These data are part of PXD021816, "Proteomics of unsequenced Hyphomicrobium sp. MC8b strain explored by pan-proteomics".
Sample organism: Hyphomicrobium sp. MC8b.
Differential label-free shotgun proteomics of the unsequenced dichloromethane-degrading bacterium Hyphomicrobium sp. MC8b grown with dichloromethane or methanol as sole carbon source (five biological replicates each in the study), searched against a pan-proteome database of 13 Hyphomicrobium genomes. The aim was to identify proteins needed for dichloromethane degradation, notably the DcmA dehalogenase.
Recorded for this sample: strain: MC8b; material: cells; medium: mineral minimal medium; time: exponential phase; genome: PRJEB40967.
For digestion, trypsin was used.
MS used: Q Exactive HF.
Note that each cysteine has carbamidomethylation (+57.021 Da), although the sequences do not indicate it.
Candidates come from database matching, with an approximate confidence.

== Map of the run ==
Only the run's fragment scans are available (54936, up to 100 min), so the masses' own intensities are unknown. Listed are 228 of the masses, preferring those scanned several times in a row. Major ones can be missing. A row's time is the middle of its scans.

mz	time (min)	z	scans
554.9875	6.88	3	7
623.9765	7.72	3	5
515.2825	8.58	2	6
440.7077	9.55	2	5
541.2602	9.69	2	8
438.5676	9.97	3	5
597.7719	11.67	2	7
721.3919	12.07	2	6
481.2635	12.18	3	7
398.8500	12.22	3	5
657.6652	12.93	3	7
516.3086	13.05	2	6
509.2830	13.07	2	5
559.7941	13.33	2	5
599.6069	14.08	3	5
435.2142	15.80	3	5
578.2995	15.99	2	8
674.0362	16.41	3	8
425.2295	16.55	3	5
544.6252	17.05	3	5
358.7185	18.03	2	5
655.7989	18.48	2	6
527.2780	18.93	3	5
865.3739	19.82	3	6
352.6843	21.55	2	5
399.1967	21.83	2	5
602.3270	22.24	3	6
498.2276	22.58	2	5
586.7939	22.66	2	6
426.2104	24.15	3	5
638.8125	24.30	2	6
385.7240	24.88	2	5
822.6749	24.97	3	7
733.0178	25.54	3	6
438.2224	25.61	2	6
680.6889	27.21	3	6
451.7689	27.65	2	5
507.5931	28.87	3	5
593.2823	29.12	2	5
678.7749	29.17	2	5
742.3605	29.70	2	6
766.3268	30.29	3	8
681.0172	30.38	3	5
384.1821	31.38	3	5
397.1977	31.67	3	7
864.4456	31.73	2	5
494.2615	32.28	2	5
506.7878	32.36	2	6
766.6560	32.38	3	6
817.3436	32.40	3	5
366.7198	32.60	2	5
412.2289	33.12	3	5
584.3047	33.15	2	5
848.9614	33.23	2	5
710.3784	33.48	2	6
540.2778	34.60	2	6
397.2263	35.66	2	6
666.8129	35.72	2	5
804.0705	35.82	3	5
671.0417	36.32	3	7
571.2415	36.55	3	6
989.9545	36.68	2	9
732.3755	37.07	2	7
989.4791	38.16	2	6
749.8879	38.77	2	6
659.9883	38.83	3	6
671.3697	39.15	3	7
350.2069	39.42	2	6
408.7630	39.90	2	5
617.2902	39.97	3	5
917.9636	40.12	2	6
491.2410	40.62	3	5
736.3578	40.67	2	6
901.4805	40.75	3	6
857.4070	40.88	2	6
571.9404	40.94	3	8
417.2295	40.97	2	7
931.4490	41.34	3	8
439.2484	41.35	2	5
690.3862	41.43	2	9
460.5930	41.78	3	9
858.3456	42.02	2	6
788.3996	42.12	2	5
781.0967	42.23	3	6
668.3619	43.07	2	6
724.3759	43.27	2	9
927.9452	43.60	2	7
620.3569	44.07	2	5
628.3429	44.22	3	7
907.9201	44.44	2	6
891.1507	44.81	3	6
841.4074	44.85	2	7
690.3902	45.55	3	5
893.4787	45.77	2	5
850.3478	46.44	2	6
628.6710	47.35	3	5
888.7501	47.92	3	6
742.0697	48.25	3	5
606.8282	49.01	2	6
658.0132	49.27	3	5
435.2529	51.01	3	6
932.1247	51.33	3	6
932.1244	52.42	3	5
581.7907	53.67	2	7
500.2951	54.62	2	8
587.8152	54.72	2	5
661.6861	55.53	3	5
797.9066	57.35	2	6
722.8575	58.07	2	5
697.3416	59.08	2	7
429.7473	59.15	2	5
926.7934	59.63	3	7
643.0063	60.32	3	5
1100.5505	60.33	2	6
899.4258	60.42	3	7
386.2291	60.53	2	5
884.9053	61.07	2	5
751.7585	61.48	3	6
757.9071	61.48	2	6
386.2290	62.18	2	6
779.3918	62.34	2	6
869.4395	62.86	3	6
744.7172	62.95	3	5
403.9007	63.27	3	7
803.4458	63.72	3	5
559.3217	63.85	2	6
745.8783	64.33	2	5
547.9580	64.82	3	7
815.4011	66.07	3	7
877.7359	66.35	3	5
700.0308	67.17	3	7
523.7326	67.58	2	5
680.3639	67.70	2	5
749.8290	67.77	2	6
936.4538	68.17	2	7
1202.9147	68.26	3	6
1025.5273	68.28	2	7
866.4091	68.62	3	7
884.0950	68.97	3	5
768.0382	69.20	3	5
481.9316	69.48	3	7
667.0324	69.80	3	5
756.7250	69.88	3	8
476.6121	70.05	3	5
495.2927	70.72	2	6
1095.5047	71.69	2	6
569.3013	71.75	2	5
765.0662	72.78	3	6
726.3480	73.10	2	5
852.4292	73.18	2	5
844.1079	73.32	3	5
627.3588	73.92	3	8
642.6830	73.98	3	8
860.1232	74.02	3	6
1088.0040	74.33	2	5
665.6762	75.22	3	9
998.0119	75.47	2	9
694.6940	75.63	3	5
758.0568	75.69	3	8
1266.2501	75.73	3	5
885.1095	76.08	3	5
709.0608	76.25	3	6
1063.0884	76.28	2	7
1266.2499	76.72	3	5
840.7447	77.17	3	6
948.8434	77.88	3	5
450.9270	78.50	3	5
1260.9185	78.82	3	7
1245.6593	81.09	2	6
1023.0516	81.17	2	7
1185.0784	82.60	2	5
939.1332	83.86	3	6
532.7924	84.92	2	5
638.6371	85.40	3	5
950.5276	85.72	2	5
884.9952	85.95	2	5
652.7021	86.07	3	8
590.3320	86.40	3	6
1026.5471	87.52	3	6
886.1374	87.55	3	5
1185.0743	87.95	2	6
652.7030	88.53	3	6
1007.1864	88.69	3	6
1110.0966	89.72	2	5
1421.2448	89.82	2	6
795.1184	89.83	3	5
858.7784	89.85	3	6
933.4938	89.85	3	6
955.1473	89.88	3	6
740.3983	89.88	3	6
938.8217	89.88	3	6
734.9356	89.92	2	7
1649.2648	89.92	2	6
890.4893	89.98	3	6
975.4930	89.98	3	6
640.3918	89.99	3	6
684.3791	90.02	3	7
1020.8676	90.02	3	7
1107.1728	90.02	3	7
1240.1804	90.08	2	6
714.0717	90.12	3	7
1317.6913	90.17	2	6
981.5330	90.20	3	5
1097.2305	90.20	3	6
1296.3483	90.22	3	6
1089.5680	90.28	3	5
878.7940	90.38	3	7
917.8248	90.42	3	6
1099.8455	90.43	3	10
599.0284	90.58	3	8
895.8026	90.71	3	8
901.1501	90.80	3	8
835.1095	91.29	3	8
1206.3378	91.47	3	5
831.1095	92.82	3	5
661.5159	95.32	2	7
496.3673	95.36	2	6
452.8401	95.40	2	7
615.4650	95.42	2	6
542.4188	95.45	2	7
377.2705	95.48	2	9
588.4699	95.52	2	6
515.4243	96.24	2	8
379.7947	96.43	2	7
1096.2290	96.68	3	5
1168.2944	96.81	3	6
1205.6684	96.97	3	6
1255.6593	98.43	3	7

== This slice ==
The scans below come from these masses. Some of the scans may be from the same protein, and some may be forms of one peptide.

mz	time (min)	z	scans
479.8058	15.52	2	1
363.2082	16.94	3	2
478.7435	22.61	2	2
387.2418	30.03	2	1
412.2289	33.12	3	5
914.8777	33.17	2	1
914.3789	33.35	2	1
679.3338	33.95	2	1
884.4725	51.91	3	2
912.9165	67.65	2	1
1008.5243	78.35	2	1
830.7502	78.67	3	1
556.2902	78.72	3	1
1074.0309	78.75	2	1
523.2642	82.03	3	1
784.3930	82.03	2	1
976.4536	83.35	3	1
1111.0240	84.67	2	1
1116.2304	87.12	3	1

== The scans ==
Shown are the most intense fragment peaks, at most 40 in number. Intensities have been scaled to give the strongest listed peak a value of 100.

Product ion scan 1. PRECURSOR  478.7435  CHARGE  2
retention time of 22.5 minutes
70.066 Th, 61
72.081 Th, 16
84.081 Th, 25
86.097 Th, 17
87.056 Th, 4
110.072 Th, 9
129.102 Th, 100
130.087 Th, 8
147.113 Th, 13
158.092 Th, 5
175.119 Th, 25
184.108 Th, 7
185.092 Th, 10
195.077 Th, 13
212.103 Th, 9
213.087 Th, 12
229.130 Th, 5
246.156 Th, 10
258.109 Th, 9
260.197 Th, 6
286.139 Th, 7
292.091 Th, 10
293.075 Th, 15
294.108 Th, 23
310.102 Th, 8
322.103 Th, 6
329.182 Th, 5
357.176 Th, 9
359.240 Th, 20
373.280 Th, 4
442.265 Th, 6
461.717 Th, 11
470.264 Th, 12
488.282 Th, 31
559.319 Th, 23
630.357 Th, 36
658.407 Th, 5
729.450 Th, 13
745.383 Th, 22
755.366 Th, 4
Ranked matches:
  NPDAAELAR: 99%
Interpreted peaks: 70.066 is imm P; 86.097 is imm L/I; 87.056 is a1; 158.092 is y1-NH3; 175.119 is y1; 184.108 is a2; 185.092 is int PD-CO; 195.077 is b2-NH3; 212.103 is b2; 213.087 is int PD; 229.130 is y2-NH3; 246.156 is y2; 258.109 is int DAA; 310.102 is b3-NH3; 359.240 is y3; 488.282 is y4; 559.319 is y5; 630.357 is y6; 745.383 is y7

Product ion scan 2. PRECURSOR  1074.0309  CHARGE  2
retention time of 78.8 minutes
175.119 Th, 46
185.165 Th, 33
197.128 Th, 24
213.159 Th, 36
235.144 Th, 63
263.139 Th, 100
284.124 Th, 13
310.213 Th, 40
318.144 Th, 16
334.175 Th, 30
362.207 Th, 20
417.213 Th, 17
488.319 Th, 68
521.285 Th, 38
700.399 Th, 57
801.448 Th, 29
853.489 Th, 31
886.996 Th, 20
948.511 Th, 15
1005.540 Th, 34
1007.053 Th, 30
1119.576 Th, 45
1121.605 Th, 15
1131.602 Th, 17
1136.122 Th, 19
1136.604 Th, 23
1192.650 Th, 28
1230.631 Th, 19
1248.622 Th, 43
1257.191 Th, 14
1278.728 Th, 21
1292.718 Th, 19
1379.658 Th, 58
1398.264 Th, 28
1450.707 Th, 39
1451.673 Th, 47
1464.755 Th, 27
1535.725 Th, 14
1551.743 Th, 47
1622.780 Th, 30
Ranked matches: unassigned

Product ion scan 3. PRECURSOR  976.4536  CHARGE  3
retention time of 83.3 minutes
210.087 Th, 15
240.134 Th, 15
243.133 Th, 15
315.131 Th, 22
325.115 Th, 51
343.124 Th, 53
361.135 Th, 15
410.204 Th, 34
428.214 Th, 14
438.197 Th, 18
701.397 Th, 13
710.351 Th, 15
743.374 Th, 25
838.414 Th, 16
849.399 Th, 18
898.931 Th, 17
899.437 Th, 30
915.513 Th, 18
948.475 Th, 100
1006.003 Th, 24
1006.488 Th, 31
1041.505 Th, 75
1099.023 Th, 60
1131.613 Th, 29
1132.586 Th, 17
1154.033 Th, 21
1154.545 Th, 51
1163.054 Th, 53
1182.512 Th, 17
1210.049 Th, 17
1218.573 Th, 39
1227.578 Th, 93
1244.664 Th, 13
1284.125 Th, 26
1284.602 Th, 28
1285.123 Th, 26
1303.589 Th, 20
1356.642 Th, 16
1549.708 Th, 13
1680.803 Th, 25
Ranked matches:
  ESGSIEQDADVVM(+15.99)FVFREEYYIER: 90%
Interpreted peaks: 243.133 is int IE; 315.131 is int QDA; 343.124 is b4-H2O; 361.135 is b4; 743.374 is y5; 849.399 is y12(2+); 898.931 is y13(2+); 899.437 is y13(2+) iso1; 948.475 is y14(2+); 1006.003 is y15(2+); 1041.505 is y16(2+); 1099.023 is y17(2+); 1154.033 is y18-H2O(2+); 1154.545 is y18-NH3(2+); 1163.054 is y18(2+); 1218.573 is y19-H2O(2+); 1227.578 is y19(2+); 1284.125 is y20(2+); 1303.589 is b22-H2O(2+); 1680.803 is y12-NH3

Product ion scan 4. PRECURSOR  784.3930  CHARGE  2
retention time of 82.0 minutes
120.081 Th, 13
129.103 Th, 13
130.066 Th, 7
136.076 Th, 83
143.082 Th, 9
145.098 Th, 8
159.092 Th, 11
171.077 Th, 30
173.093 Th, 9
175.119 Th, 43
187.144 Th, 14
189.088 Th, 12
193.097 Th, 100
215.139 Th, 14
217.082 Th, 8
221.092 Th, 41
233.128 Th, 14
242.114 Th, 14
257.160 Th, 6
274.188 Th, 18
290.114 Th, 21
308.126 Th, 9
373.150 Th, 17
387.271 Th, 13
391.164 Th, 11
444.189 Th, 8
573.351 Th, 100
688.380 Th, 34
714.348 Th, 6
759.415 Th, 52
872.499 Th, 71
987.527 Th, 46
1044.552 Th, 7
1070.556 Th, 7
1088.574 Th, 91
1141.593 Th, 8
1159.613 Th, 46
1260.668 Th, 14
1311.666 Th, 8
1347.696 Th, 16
Ranked matches:
  GYSTATDLADWLVR: 99%
Interpreted peaks: 136.076 is imm Y; 145.098 is int TA-CO; 159.092 is imm W; 171.077 is int ST-H2O; 173.093 is int TA; 175.119 is y1; 189.088 is int ST; 193.097 is a2; 217.082 is int TD; 221.092 is b2; 257.160 is y2-NH3; 274.188 is y2; 290.114 is b3-H2O; 308.126 is b3; 373.150 is int ADW; 387.271 is y3; 391.164 is b4-H2O; 573.351 is y4; 688.380 is y5; 759.415 is y6; 872.499 is y7; 987.527 is y8; 1070.556 is y9-H2O; 1088.574 is y9; 1141.593 is y10-H2O; 1159.613 is y10; 1260.668 is y11; 1347.696 is y12

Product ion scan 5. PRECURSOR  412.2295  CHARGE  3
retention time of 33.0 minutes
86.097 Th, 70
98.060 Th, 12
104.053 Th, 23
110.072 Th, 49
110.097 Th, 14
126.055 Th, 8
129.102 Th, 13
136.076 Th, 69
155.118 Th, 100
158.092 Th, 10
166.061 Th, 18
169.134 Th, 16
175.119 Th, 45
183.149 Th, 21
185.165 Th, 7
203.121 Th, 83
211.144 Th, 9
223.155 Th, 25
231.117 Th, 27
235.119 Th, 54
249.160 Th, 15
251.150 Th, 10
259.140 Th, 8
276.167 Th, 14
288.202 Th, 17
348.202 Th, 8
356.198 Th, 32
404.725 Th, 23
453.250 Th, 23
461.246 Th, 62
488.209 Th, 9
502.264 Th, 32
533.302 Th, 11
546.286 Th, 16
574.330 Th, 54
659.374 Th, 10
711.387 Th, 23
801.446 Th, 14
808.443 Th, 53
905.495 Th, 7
Ranked matches:
  VMVPPHIGAGTR: 99%
Interpreted peaks: 86.097 is imm L/I; 104.053 is imm M; 110.072 is imm H; 158.092 is y1-NH3; 175.119 is y1; 203.121 is a2; 223.155 is int HI-CO; 231.117 is b2; 235.119 is int PH; 251.150 is int HI; 259.140 is y2-NH3; 276.167 is y2; 348.202 is int PHI; 356.198 is y7(2+); 404.725 is y8(2+); 453.250 is y9(2+); 461.246 is y5; 574.330 is y6; 711.387 is y7; 808.443 is y8; 905.495 is y9

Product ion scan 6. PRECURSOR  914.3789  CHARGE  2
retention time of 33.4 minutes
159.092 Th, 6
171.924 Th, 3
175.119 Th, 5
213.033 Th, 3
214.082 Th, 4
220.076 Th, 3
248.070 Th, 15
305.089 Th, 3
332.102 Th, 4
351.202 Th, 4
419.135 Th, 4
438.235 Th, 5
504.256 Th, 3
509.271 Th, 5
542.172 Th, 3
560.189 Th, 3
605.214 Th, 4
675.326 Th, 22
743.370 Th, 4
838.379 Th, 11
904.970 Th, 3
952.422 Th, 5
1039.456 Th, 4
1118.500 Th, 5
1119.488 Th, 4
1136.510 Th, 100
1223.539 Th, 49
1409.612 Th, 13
Ranked matches:
  SCGNWSPSNYGGGGGSGAR: 99%
Interpreted peaks: 159.092 is imm W; 175.119 is y1; 220.076 is a2; 248.070 is b2; 305.089 is b3; 332.102 is int CGN; 419.135 is b4; 504.256 is y6; 605.214 is b5; 838.379 is y10; 952.422 is y11; 1039.456 is y12; 1118.500 is y13-H2O; 1119.488 is y13-NH3; 1136.510 is y13; 1223.539 is y14; 1409.612 is y15

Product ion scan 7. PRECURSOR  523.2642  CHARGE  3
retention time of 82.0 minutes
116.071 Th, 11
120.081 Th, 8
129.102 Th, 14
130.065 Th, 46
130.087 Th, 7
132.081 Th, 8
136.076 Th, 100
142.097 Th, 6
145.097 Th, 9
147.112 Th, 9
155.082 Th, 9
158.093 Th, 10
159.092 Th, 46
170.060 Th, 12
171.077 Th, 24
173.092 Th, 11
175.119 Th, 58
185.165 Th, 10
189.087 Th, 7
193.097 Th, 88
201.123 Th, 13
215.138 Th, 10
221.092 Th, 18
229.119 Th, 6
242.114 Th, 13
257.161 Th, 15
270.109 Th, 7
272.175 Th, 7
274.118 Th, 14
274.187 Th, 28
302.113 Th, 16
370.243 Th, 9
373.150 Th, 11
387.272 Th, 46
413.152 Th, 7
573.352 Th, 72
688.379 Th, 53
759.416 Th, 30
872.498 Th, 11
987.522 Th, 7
Same neutral mass as scan 4, in a different charge state and at about the same time. Shared peaks include scan 4's y1, y2, y3, y4, y5, y6, y7 and y8.
Ranked matches:
  GYSTATDLADWLVR: 99%
Interpreted peaks: 136.076 is imm Y; 145.097 is int TA-CO; 155.082 is int TA-H2O; 158.093 is y1-NH3; 159.092 is imm W; 171.077 is int ST-H2O; 173.092 is int TA; 175.119 is y1; 189.087 is int ST; 193.097 is a2; 201.123 is int DL-CO; 221.092 is b2; 229.119 is int DL; 257.161 is y2-NH3; 274.118 is int DW-CO; 274.187 is y2; 302.113 is int DW; 370.243 is y3-NH3; 373.150 is int ADW; 387.272 is y3; 573.352 is y4; 688.379 is y5; 759.416 is y6; 872.498 is y7; 987.522 is y8

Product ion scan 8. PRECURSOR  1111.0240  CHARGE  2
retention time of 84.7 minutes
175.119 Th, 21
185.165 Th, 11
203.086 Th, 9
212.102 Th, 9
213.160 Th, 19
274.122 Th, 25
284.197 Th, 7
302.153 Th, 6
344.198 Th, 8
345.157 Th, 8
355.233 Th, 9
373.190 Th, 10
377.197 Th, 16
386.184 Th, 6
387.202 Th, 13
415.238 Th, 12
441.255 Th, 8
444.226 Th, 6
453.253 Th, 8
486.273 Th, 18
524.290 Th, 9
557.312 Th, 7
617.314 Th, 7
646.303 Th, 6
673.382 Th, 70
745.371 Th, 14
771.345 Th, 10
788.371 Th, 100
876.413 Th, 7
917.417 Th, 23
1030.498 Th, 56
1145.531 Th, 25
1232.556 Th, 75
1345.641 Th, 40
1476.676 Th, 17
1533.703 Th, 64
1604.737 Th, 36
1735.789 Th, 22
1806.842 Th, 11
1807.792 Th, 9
Ranked matches:
  LVMAAMAGM(+15.99)IADLEPNAEAMR: 99%
Interpreted peaks: 175.119 is y1; 185.165 is a2; 203.086 is int MA; 212.102 is int PN; 213.160 is b2; 274.122 is int MAA; 302.153 is int VMA; 344.198 is b3; 345.157 is int AAMA; 373.190 is int VMAA; 377.197 is y3; 415.238 is b4; 486.273 is b5; 617.314 is b6; 745.371 is b8; 771.345 is y7-NH3; 788.371 is y7; 917.417 is y8; 1030.498 is y9; 1145.531 is y10; 1476.676 is y13; 1533.703 is y14; 1604.737 is y15; 1735.789 is y16; 1806.842 is y17

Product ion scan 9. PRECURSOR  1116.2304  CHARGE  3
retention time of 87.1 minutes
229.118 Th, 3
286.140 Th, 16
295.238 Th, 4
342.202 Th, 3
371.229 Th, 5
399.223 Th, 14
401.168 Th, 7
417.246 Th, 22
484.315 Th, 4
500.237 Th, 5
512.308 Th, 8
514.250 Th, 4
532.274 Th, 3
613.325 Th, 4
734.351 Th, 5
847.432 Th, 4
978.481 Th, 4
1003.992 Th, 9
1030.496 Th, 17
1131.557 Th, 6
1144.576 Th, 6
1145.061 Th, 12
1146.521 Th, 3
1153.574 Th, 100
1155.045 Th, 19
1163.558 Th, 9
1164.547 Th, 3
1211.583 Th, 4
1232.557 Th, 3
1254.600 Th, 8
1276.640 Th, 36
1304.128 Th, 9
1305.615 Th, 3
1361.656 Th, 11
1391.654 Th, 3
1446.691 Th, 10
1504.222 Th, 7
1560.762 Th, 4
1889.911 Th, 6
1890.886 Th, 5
Ranked matches: no reliable match

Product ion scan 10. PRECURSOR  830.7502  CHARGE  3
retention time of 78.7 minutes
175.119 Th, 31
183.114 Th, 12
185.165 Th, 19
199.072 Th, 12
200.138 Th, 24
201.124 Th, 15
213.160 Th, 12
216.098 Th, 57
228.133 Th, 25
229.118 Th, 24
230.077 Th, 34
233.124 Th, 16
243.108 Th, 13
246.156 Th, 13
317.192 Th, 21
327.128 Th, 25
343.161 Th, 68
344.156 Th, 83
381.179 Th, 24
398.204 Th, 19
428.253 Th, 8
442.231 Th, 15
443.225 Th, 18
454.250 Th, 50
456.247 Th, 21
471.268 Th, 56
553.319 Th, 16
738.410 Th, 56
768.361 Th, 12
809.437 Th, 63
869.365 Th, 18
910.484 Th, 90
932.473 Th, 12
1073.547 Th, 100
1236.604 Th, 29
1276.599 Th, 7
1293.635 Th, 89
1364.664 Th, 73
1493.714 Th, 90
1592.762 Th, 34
Ranked matches:
  TNQVLDNLVEAGYYTAGQVHAAR: 99%
Interpreted peaks: 175.119 is y1; 185.165 is int VL-CO; 199.072 is b2-NH3; 200.138 is int QV-CO; 201.124 is int LD-CO; 213.160 is int VL; 216.098 is b2; 228.133 is int QV; 229.118 is int LD; 230.077 is int DN; 243.108 is int NQ; 246.156 is y2; 317.192 is y3; 327.128 is b3-NH3; 343.161 is int LDN; 344.156 is b3; 442.231 is int VLDN; 443.225 is b4; 454.250 is y4; 456.247 is int QVLD; 553.319 is y5; 809.437 is y8; 910.484 is y9; 1073.547 is y10; 1236.604 is y11; 1276.599 is y12-NH3; 1293.635 is y12; 1364.664 is y13; 1493.714 is y14

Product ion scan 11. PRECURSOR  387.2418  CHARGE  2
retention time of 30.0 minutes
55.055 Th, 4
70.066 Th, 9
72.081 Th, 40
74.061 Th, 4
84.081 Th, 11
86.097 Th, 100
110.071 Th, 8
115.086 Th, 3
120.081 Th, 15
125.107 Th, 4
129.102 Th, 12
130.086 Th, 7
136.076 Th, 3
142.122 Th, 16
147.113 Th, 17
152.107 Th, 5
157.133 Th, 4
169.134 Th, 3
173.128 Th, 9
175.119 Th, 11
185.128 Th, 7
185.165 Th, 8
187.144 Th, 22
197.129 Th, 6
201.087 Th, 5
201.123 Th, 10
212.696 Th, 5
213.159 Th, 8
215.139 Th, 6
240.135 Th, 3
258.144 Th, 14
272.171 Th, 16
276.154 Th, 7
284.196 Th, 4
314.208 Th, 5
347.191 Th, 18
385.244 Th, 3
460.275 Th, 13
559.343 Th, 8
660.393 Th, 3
Ranked matches:
  LTVLAEK: 99%
Interpreted peaks: 72.081 is imm V; 74.061 is imm T; 84.081 is imm K-NH3; 86.097 is imm L/I; 129.102 is y1-H2O; 130.086 is y1-NH3; 147.113 is y1; 157.133 is int LA-CO; 173.128 is int TV-CO; 185.128 is int LA; 185.165 is int VL-CO; 187.144 is a2; 197.129 is b2-H2O; 201.087 is int AE; 201.123 is int TV; 213.159 is int VL; 215.139 is b2; 258.144 is y2-H2O; 276.154 is y2; 284.196 is int VLA; 314.208 is b3; 347.191 is y3; 385.244 is int TVLA; 460.275 is y4; 559.343 is y5; 660.393 is y6

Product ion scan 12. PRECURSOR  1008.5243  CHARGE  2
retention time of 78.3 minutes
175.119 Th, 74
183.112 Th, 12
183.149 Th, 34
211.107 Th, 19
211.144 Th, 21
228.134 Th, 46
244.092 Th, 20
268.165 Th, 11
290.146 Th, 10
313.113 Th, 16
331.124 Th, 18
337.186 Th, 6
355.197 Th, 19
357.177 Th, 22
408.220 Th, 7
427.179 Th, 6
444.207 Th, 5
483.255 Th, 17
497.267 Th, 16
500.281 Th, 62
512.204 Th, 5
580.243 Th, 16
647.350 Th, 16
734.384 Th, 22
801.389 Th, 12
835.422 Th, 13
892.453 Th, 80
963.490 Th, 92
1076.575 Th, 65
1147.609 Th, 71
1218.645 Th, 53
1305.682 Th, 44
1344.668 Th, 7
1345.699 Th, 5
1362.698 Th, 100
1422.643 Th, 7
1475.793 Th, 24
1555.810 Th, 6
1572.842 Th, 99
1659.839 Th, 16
Ranked matches:
  LNESPLGSAALAGTSFPIDR: 99%
Interpreted peaks: 175.119 is y1; 183.149 is int PL-CO; 211.107 is b2-NH3; 211.144 is int PL; 228.134 is b2; 244.092 is int NE; 268.165 is int PLG; 290.146 is y2; 313.113 is int NES-H2O; 331.124 is int NES; 355.197 is int SPLG; 357.177 is b3; 427.179 is b4-NH3; 444.207 is b4; 483.255 is y4-NH3; 500.281 is y4; 647.350 is y5; 734.384 is y6; 835.422 is y7; 892.453 is y8; 963.490 is y9; 1076.575 is y10; 1147.609 is y11; 1218.645 is y12; 1305.682 is y13; 1362.698 is y14; 1475.793 is y15; 1555.810 is y16-NH3; 1572.842 is y16

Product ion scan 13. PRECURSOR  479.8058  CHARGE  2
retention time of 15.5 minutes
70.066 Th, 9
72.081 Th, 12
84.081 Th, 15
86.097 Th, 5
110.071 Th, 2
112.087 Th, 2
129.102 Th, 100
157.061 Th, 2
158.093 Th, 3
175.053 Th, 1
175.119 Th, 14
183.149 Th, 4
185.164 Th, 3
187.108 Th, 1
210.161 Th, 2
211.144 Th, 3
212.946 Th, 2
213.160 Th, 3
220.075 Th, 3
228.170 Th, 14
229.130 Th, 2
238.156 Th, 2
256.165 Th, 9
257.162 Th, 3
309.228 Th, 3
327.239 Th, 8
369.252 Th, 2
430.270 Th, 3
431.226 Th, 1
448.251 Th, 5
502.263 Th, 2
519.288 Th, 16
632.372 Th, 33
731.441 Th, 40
Ranked matches:
  VKVIASSVR: 99%
Interpreted peaks: 72.081 is imm V; 84.081 is imm K-NH3; 86.097 is imm L/I; 112.087 is imm R-NH3; 158.093 is y1-NH3; 175.119 is y1; 185.164 is int VI-CO; 187.108 is int SV; 210.161 is b2-H2O; 211.144 is b2-NH3; 213.160 is int VI; 228.170 is b2; 257.162 is y2-NH3; 309.228 is b3-H2O; 327.239 is b3; 430.270 is y8(2+); 431.226 is y4-NH3; 448.251 is y4; 502.263 is y5-NH3; 519.288 is y5; 632.372 is y6; 731.441 is y7

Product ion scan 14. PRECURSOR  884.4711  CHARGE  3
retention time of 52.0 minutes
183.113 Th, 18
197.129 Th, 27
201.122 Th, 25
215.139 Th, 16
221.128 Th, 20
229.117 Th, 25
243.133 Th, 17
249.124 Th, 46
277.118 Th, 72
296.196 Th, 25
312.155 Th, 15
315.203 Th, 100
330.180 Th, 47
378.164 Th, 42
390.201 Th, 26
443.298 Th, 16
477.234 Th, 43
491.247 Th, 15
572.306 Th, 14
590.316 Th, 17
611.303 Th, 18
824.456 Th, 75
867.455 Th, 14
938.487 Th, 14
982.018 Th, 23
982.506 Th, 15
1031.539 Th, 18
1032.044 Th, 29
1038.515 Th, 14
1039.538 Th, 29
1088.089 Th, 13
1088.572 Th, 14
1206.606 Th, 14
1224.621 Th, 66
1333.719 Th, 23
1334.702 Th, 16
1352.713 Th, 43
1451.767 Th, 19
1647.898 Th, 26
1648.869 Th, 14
Ranked matches:
  VTFEIVEADPVVKGQTASSSYKPAK: 99%
Interpreted peaks: 183.113 is b2-H2O; 197.129 is int PV; 201.122 is b2; 215.139 is int EI-CO; 221.128 is int TF-CO; 229.117 is int VE; 243.133 is int EI; 249.124 is int TF; 277.118 is int FE; 296.196 is int PVV; 312.155 is int DPV; 315.203 is y3; 330.180 is b3-H2O; 378.164 is int TFE; 390.201 is int FEI; 443.298 is y4; 477.234 is b4; 491.247 is int TFEI; 572.306 is b5-H2O; 590.316 is b5; 824.456 is y16(2+); 867.455 is y8; 938.487 is y9; 982.018 is y19(2+); 1031.539 is y20(2+); 1032.044 is y20(2+) iso1; 1039.538 is y10; 1088.089 is y21(2+); 1206.606 is y12-H2O; 1224.621 is y12; 1334.702 is y13-H2O; 1352.713 is y13; 1451.767 is y14; 1647.898 is y16

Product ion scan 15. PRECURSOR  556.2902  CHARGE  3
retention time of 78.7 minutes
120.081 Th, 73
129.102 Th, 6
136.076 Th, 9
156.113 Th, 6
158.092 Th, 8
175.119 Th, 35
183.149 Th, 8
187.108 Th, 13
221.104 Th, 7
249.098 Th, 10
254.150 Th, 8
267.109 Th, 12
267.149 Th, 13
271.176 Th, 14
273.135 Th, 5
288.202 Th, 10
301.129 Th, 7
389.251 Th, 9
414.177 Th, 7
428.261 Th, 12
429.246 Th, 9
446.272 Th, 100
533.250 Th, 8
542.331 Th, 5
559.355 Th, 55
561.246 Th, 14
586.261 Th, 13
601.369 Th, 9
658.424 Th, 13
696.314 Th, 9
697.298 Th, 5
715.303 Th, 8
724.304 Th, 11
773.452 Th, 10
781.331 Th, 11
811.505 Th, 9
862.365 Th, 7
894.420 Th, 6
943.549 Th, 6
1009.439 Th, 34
Ranked matches: no peptide assigned

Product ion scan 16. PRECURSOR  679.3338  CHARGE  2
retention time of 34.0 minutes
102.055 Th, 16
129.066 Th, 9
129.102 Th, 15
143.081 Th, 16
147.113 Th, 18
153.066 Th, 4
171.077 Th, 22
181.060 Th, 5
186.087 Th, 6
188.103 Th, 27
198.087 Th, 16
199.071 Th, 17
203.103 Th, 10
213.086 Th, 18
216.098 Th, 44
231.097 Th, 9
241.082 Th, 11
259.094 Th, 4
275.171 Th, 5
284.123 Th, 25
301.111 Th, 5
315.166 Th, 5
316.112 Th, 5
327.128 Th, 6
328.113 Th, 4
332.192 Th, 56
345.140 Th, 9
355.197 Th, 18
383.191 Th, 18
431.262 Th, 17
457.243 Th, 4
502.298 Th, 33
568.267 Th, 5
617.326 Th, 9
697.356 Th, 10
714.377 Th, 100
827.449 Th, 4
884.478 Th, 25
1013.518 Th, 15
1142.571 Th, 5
Ranked matches:
  NTEEGLPDAVGQK: 99%
Interpreted peaks: 102.055 is imm E; 129.102 is y1-H2O; 147.113 is y1; 186.087 is int GQ; 188.103 is a2; 198.087 is b2-H2O; 199.071 is b2-NH3; 203.103 is int TE-CO; 213.086 is int PD; 216.098 is b2; 231.097 is int TE; 241.082 is int EE-H2O; 259.094 is int EE; 275.171 is y2; 284.123 is int PDA; 315.166 is y3-NH3; 316.112 is int EEG; 327.128 is b3-H2O; 328.113 is b3-NH3; 332.192 is y3; 345.140 is b3; 383.191 is int GLPD; 431.262 is y4; 502.298 is y5; 617.326 is y6; 697.356 is y7-NH3; 714.377 is y7; 884.478 is y9; 1013.518 is y10; 1142.571 is y11

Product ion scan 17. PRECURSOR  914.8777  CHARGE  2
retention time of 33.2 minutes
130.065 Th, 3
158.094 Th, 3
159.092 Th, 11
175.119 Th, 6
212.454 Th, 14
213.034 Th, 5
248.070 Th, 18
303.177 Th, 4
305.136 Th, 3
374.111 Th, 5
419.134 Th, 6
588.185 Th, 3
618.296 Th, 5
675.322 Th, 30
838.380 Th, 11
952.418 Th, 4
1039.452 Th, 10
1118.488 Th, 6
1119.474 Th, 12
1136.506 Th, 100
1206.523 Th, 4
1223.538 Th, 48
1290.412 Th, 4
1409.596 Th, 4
Ranked matches:
  SCGNWSPSNYGGGGGSGAR at M+1: 99%
Interpreted peaks: 158.094 is y1-NH3; 159.092 is imm W; 175.119 is y1; 248.070 is b2; 303.177 is y3; 419.134 is b4; 588.185 is b5-NH3; 618.296 is y8; 675.322 is y9; 838.380 is y10; 952.418 is y11; 1039.452 is y12; 1118.488 is y13-H2O; 1119.474 is y13-NH3; 1136.506 is y13; 1223.538 is y14

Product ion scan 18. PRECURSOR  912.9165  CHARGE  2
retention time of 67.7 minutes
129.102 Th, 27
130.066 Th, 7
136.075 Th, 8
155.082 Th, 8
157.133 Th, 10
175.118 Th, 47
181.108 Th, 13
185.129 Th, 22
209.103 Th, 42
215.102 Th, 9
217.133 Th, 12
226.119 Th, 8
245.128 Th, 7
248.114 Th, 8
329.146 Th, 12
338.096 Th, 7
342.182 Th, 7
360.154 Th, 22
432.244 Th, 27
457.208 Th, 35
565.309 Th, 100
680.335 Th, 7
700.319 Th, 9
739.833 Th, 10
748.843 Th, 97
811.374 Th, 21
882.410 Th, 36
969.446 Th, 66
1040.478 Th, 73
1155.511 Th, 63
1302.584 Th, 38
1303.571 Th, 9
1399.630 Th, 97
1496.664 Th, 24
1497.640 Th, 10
Ranked matches:
  VDNPPFDASAMDGYAVR: 99%
Interpreted peaks: 136.075 is imm Y; 175.118 is y1; 215.102 is b2; 217.133 is int PF-CO; 245.128 is int PF; 329.146 is b3; 342.182 is int PPF; 360.154 is int PFD; 457.208 is int PPFD; 565.309 is y5; 680.335 is y6; 700.319 is y13(2+); 739.833 is y14-H2O(2+); 748.843 is y14(2+); 811.374 is y7; 882.410 is y8; 969.446 is y9; 1040.478 is y10; 1155.511 is y11; 1302.584 is y12; 1399.630 is y13; 1496.664 is y14

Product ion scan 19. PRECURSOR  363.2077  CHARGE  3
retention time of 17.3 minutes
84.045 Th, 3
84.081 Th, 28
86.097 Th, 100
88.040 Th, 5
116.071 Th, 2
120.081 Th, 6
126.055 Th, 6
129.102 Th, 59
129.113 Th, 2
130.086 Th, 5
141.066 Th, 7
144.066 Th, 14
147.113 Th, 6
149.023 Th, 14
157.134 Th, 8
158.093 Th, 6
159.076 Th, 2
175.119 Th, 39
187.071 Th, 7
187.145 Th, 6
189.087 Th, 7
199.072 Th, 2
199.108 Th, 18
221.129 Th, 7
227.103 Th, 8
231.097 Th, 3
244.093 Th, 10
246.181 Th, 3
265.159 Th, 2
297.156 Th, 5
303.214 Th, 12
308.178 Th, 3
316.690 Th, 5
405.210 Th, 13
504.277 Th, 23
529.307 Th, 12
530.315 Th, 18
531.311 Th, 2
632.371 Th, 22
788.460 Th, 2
Ranked matches:
  IADGVKVTER: 98%
Interpreted peaks: 84.045 is imm E-H2O; 84.081 is imm K-NH3; 86.097 is imm L/I; 88.040 is imm D; 129.113 is imm R; 157.134 is a2; 158.093 is y1-NH3; 159.076 is int AD-CO; 175.119 is y1; 187.071 is int AD; 231.097 is int TE; 244.093 is int ADG; 308.178 is y5-NH3(2+); 316.690 is y5(2+); 405.210 is y3; 504.277 is y4; 632.371 is y5; 788.460 is y7

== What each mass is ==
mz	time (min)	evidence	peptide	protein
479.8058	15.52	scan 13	VKVIASSVR	efp
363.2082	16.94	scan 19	IADGVKVTER	a variant or close relative of efp
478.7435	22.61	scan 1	NPDAAELAR	argH
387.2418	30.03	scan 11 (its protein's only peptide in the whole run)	LTVLAEK	atpC (rests on one peptide)
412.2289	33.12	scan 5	VMVPPHIGAGTR	efp
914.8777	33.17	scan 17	SCGNWSPSNYGGGGGSGAR at M+1	Penicillin-binding protein (N0B3M1)
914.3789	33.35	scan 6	SCGNWSPSNYGGGGGSGAR	Penicillin-binding protein (N0B3M1)
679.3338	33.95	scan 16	NTEEGLPDAVGQK	SnoaL-like domain-containing protein (A0A1I7NWN4)
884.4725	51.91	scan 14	VTFEIVEADPVVKGQTASSSYKPAK	efp
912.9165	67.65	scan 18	VDNPPFDASAMDGYAVR	-
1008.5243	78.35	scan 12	LNESPLGSAALAGTSFPIDR	argH
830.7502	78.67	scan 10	TNQVLDNLVEAGYYTAGQVHAAR	Penicillin-binding protein (N0B3M1)
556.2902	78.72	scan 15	not assigned	-
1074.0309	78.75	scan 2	not assigned	-
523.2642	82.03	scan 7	GYSTATDLADWLVR	argH
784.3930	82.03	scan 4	GYSTATDLADWLVR	argH
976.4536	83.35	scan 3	ESGSIEQDADVVM(+15.99)FVFREEYYIER	-
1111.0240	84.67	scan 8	LVMAAMAGM(+15.99)IADLEPNAEAMR	argH
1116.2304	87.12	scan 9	not assigned	-

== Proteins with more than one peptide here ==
- Scans 1, 4, 7, 8 and 12: 4 peptides of Argininosuccinate lyase (argH, A0A1I7MTI2, Hyphomicrobium facile). These scans cover residues 195-214, 290-298, 342-362 and 368-381 of its 469 residues.
- Scans 5, 13, 14 and 19: 4 peptides of Elongation factor P (efp, A0A1I7NWB9, Hyphomicrobium facile) or of its close relatives.
- Scans 6, 10 and 17: 2 peptides of Penicillin-binding protein (HYPDE_32148, N0B3M1, Hyphomicrobium denitrificans). These scans cover residues 296-318 and 454-472 of its 783 residues.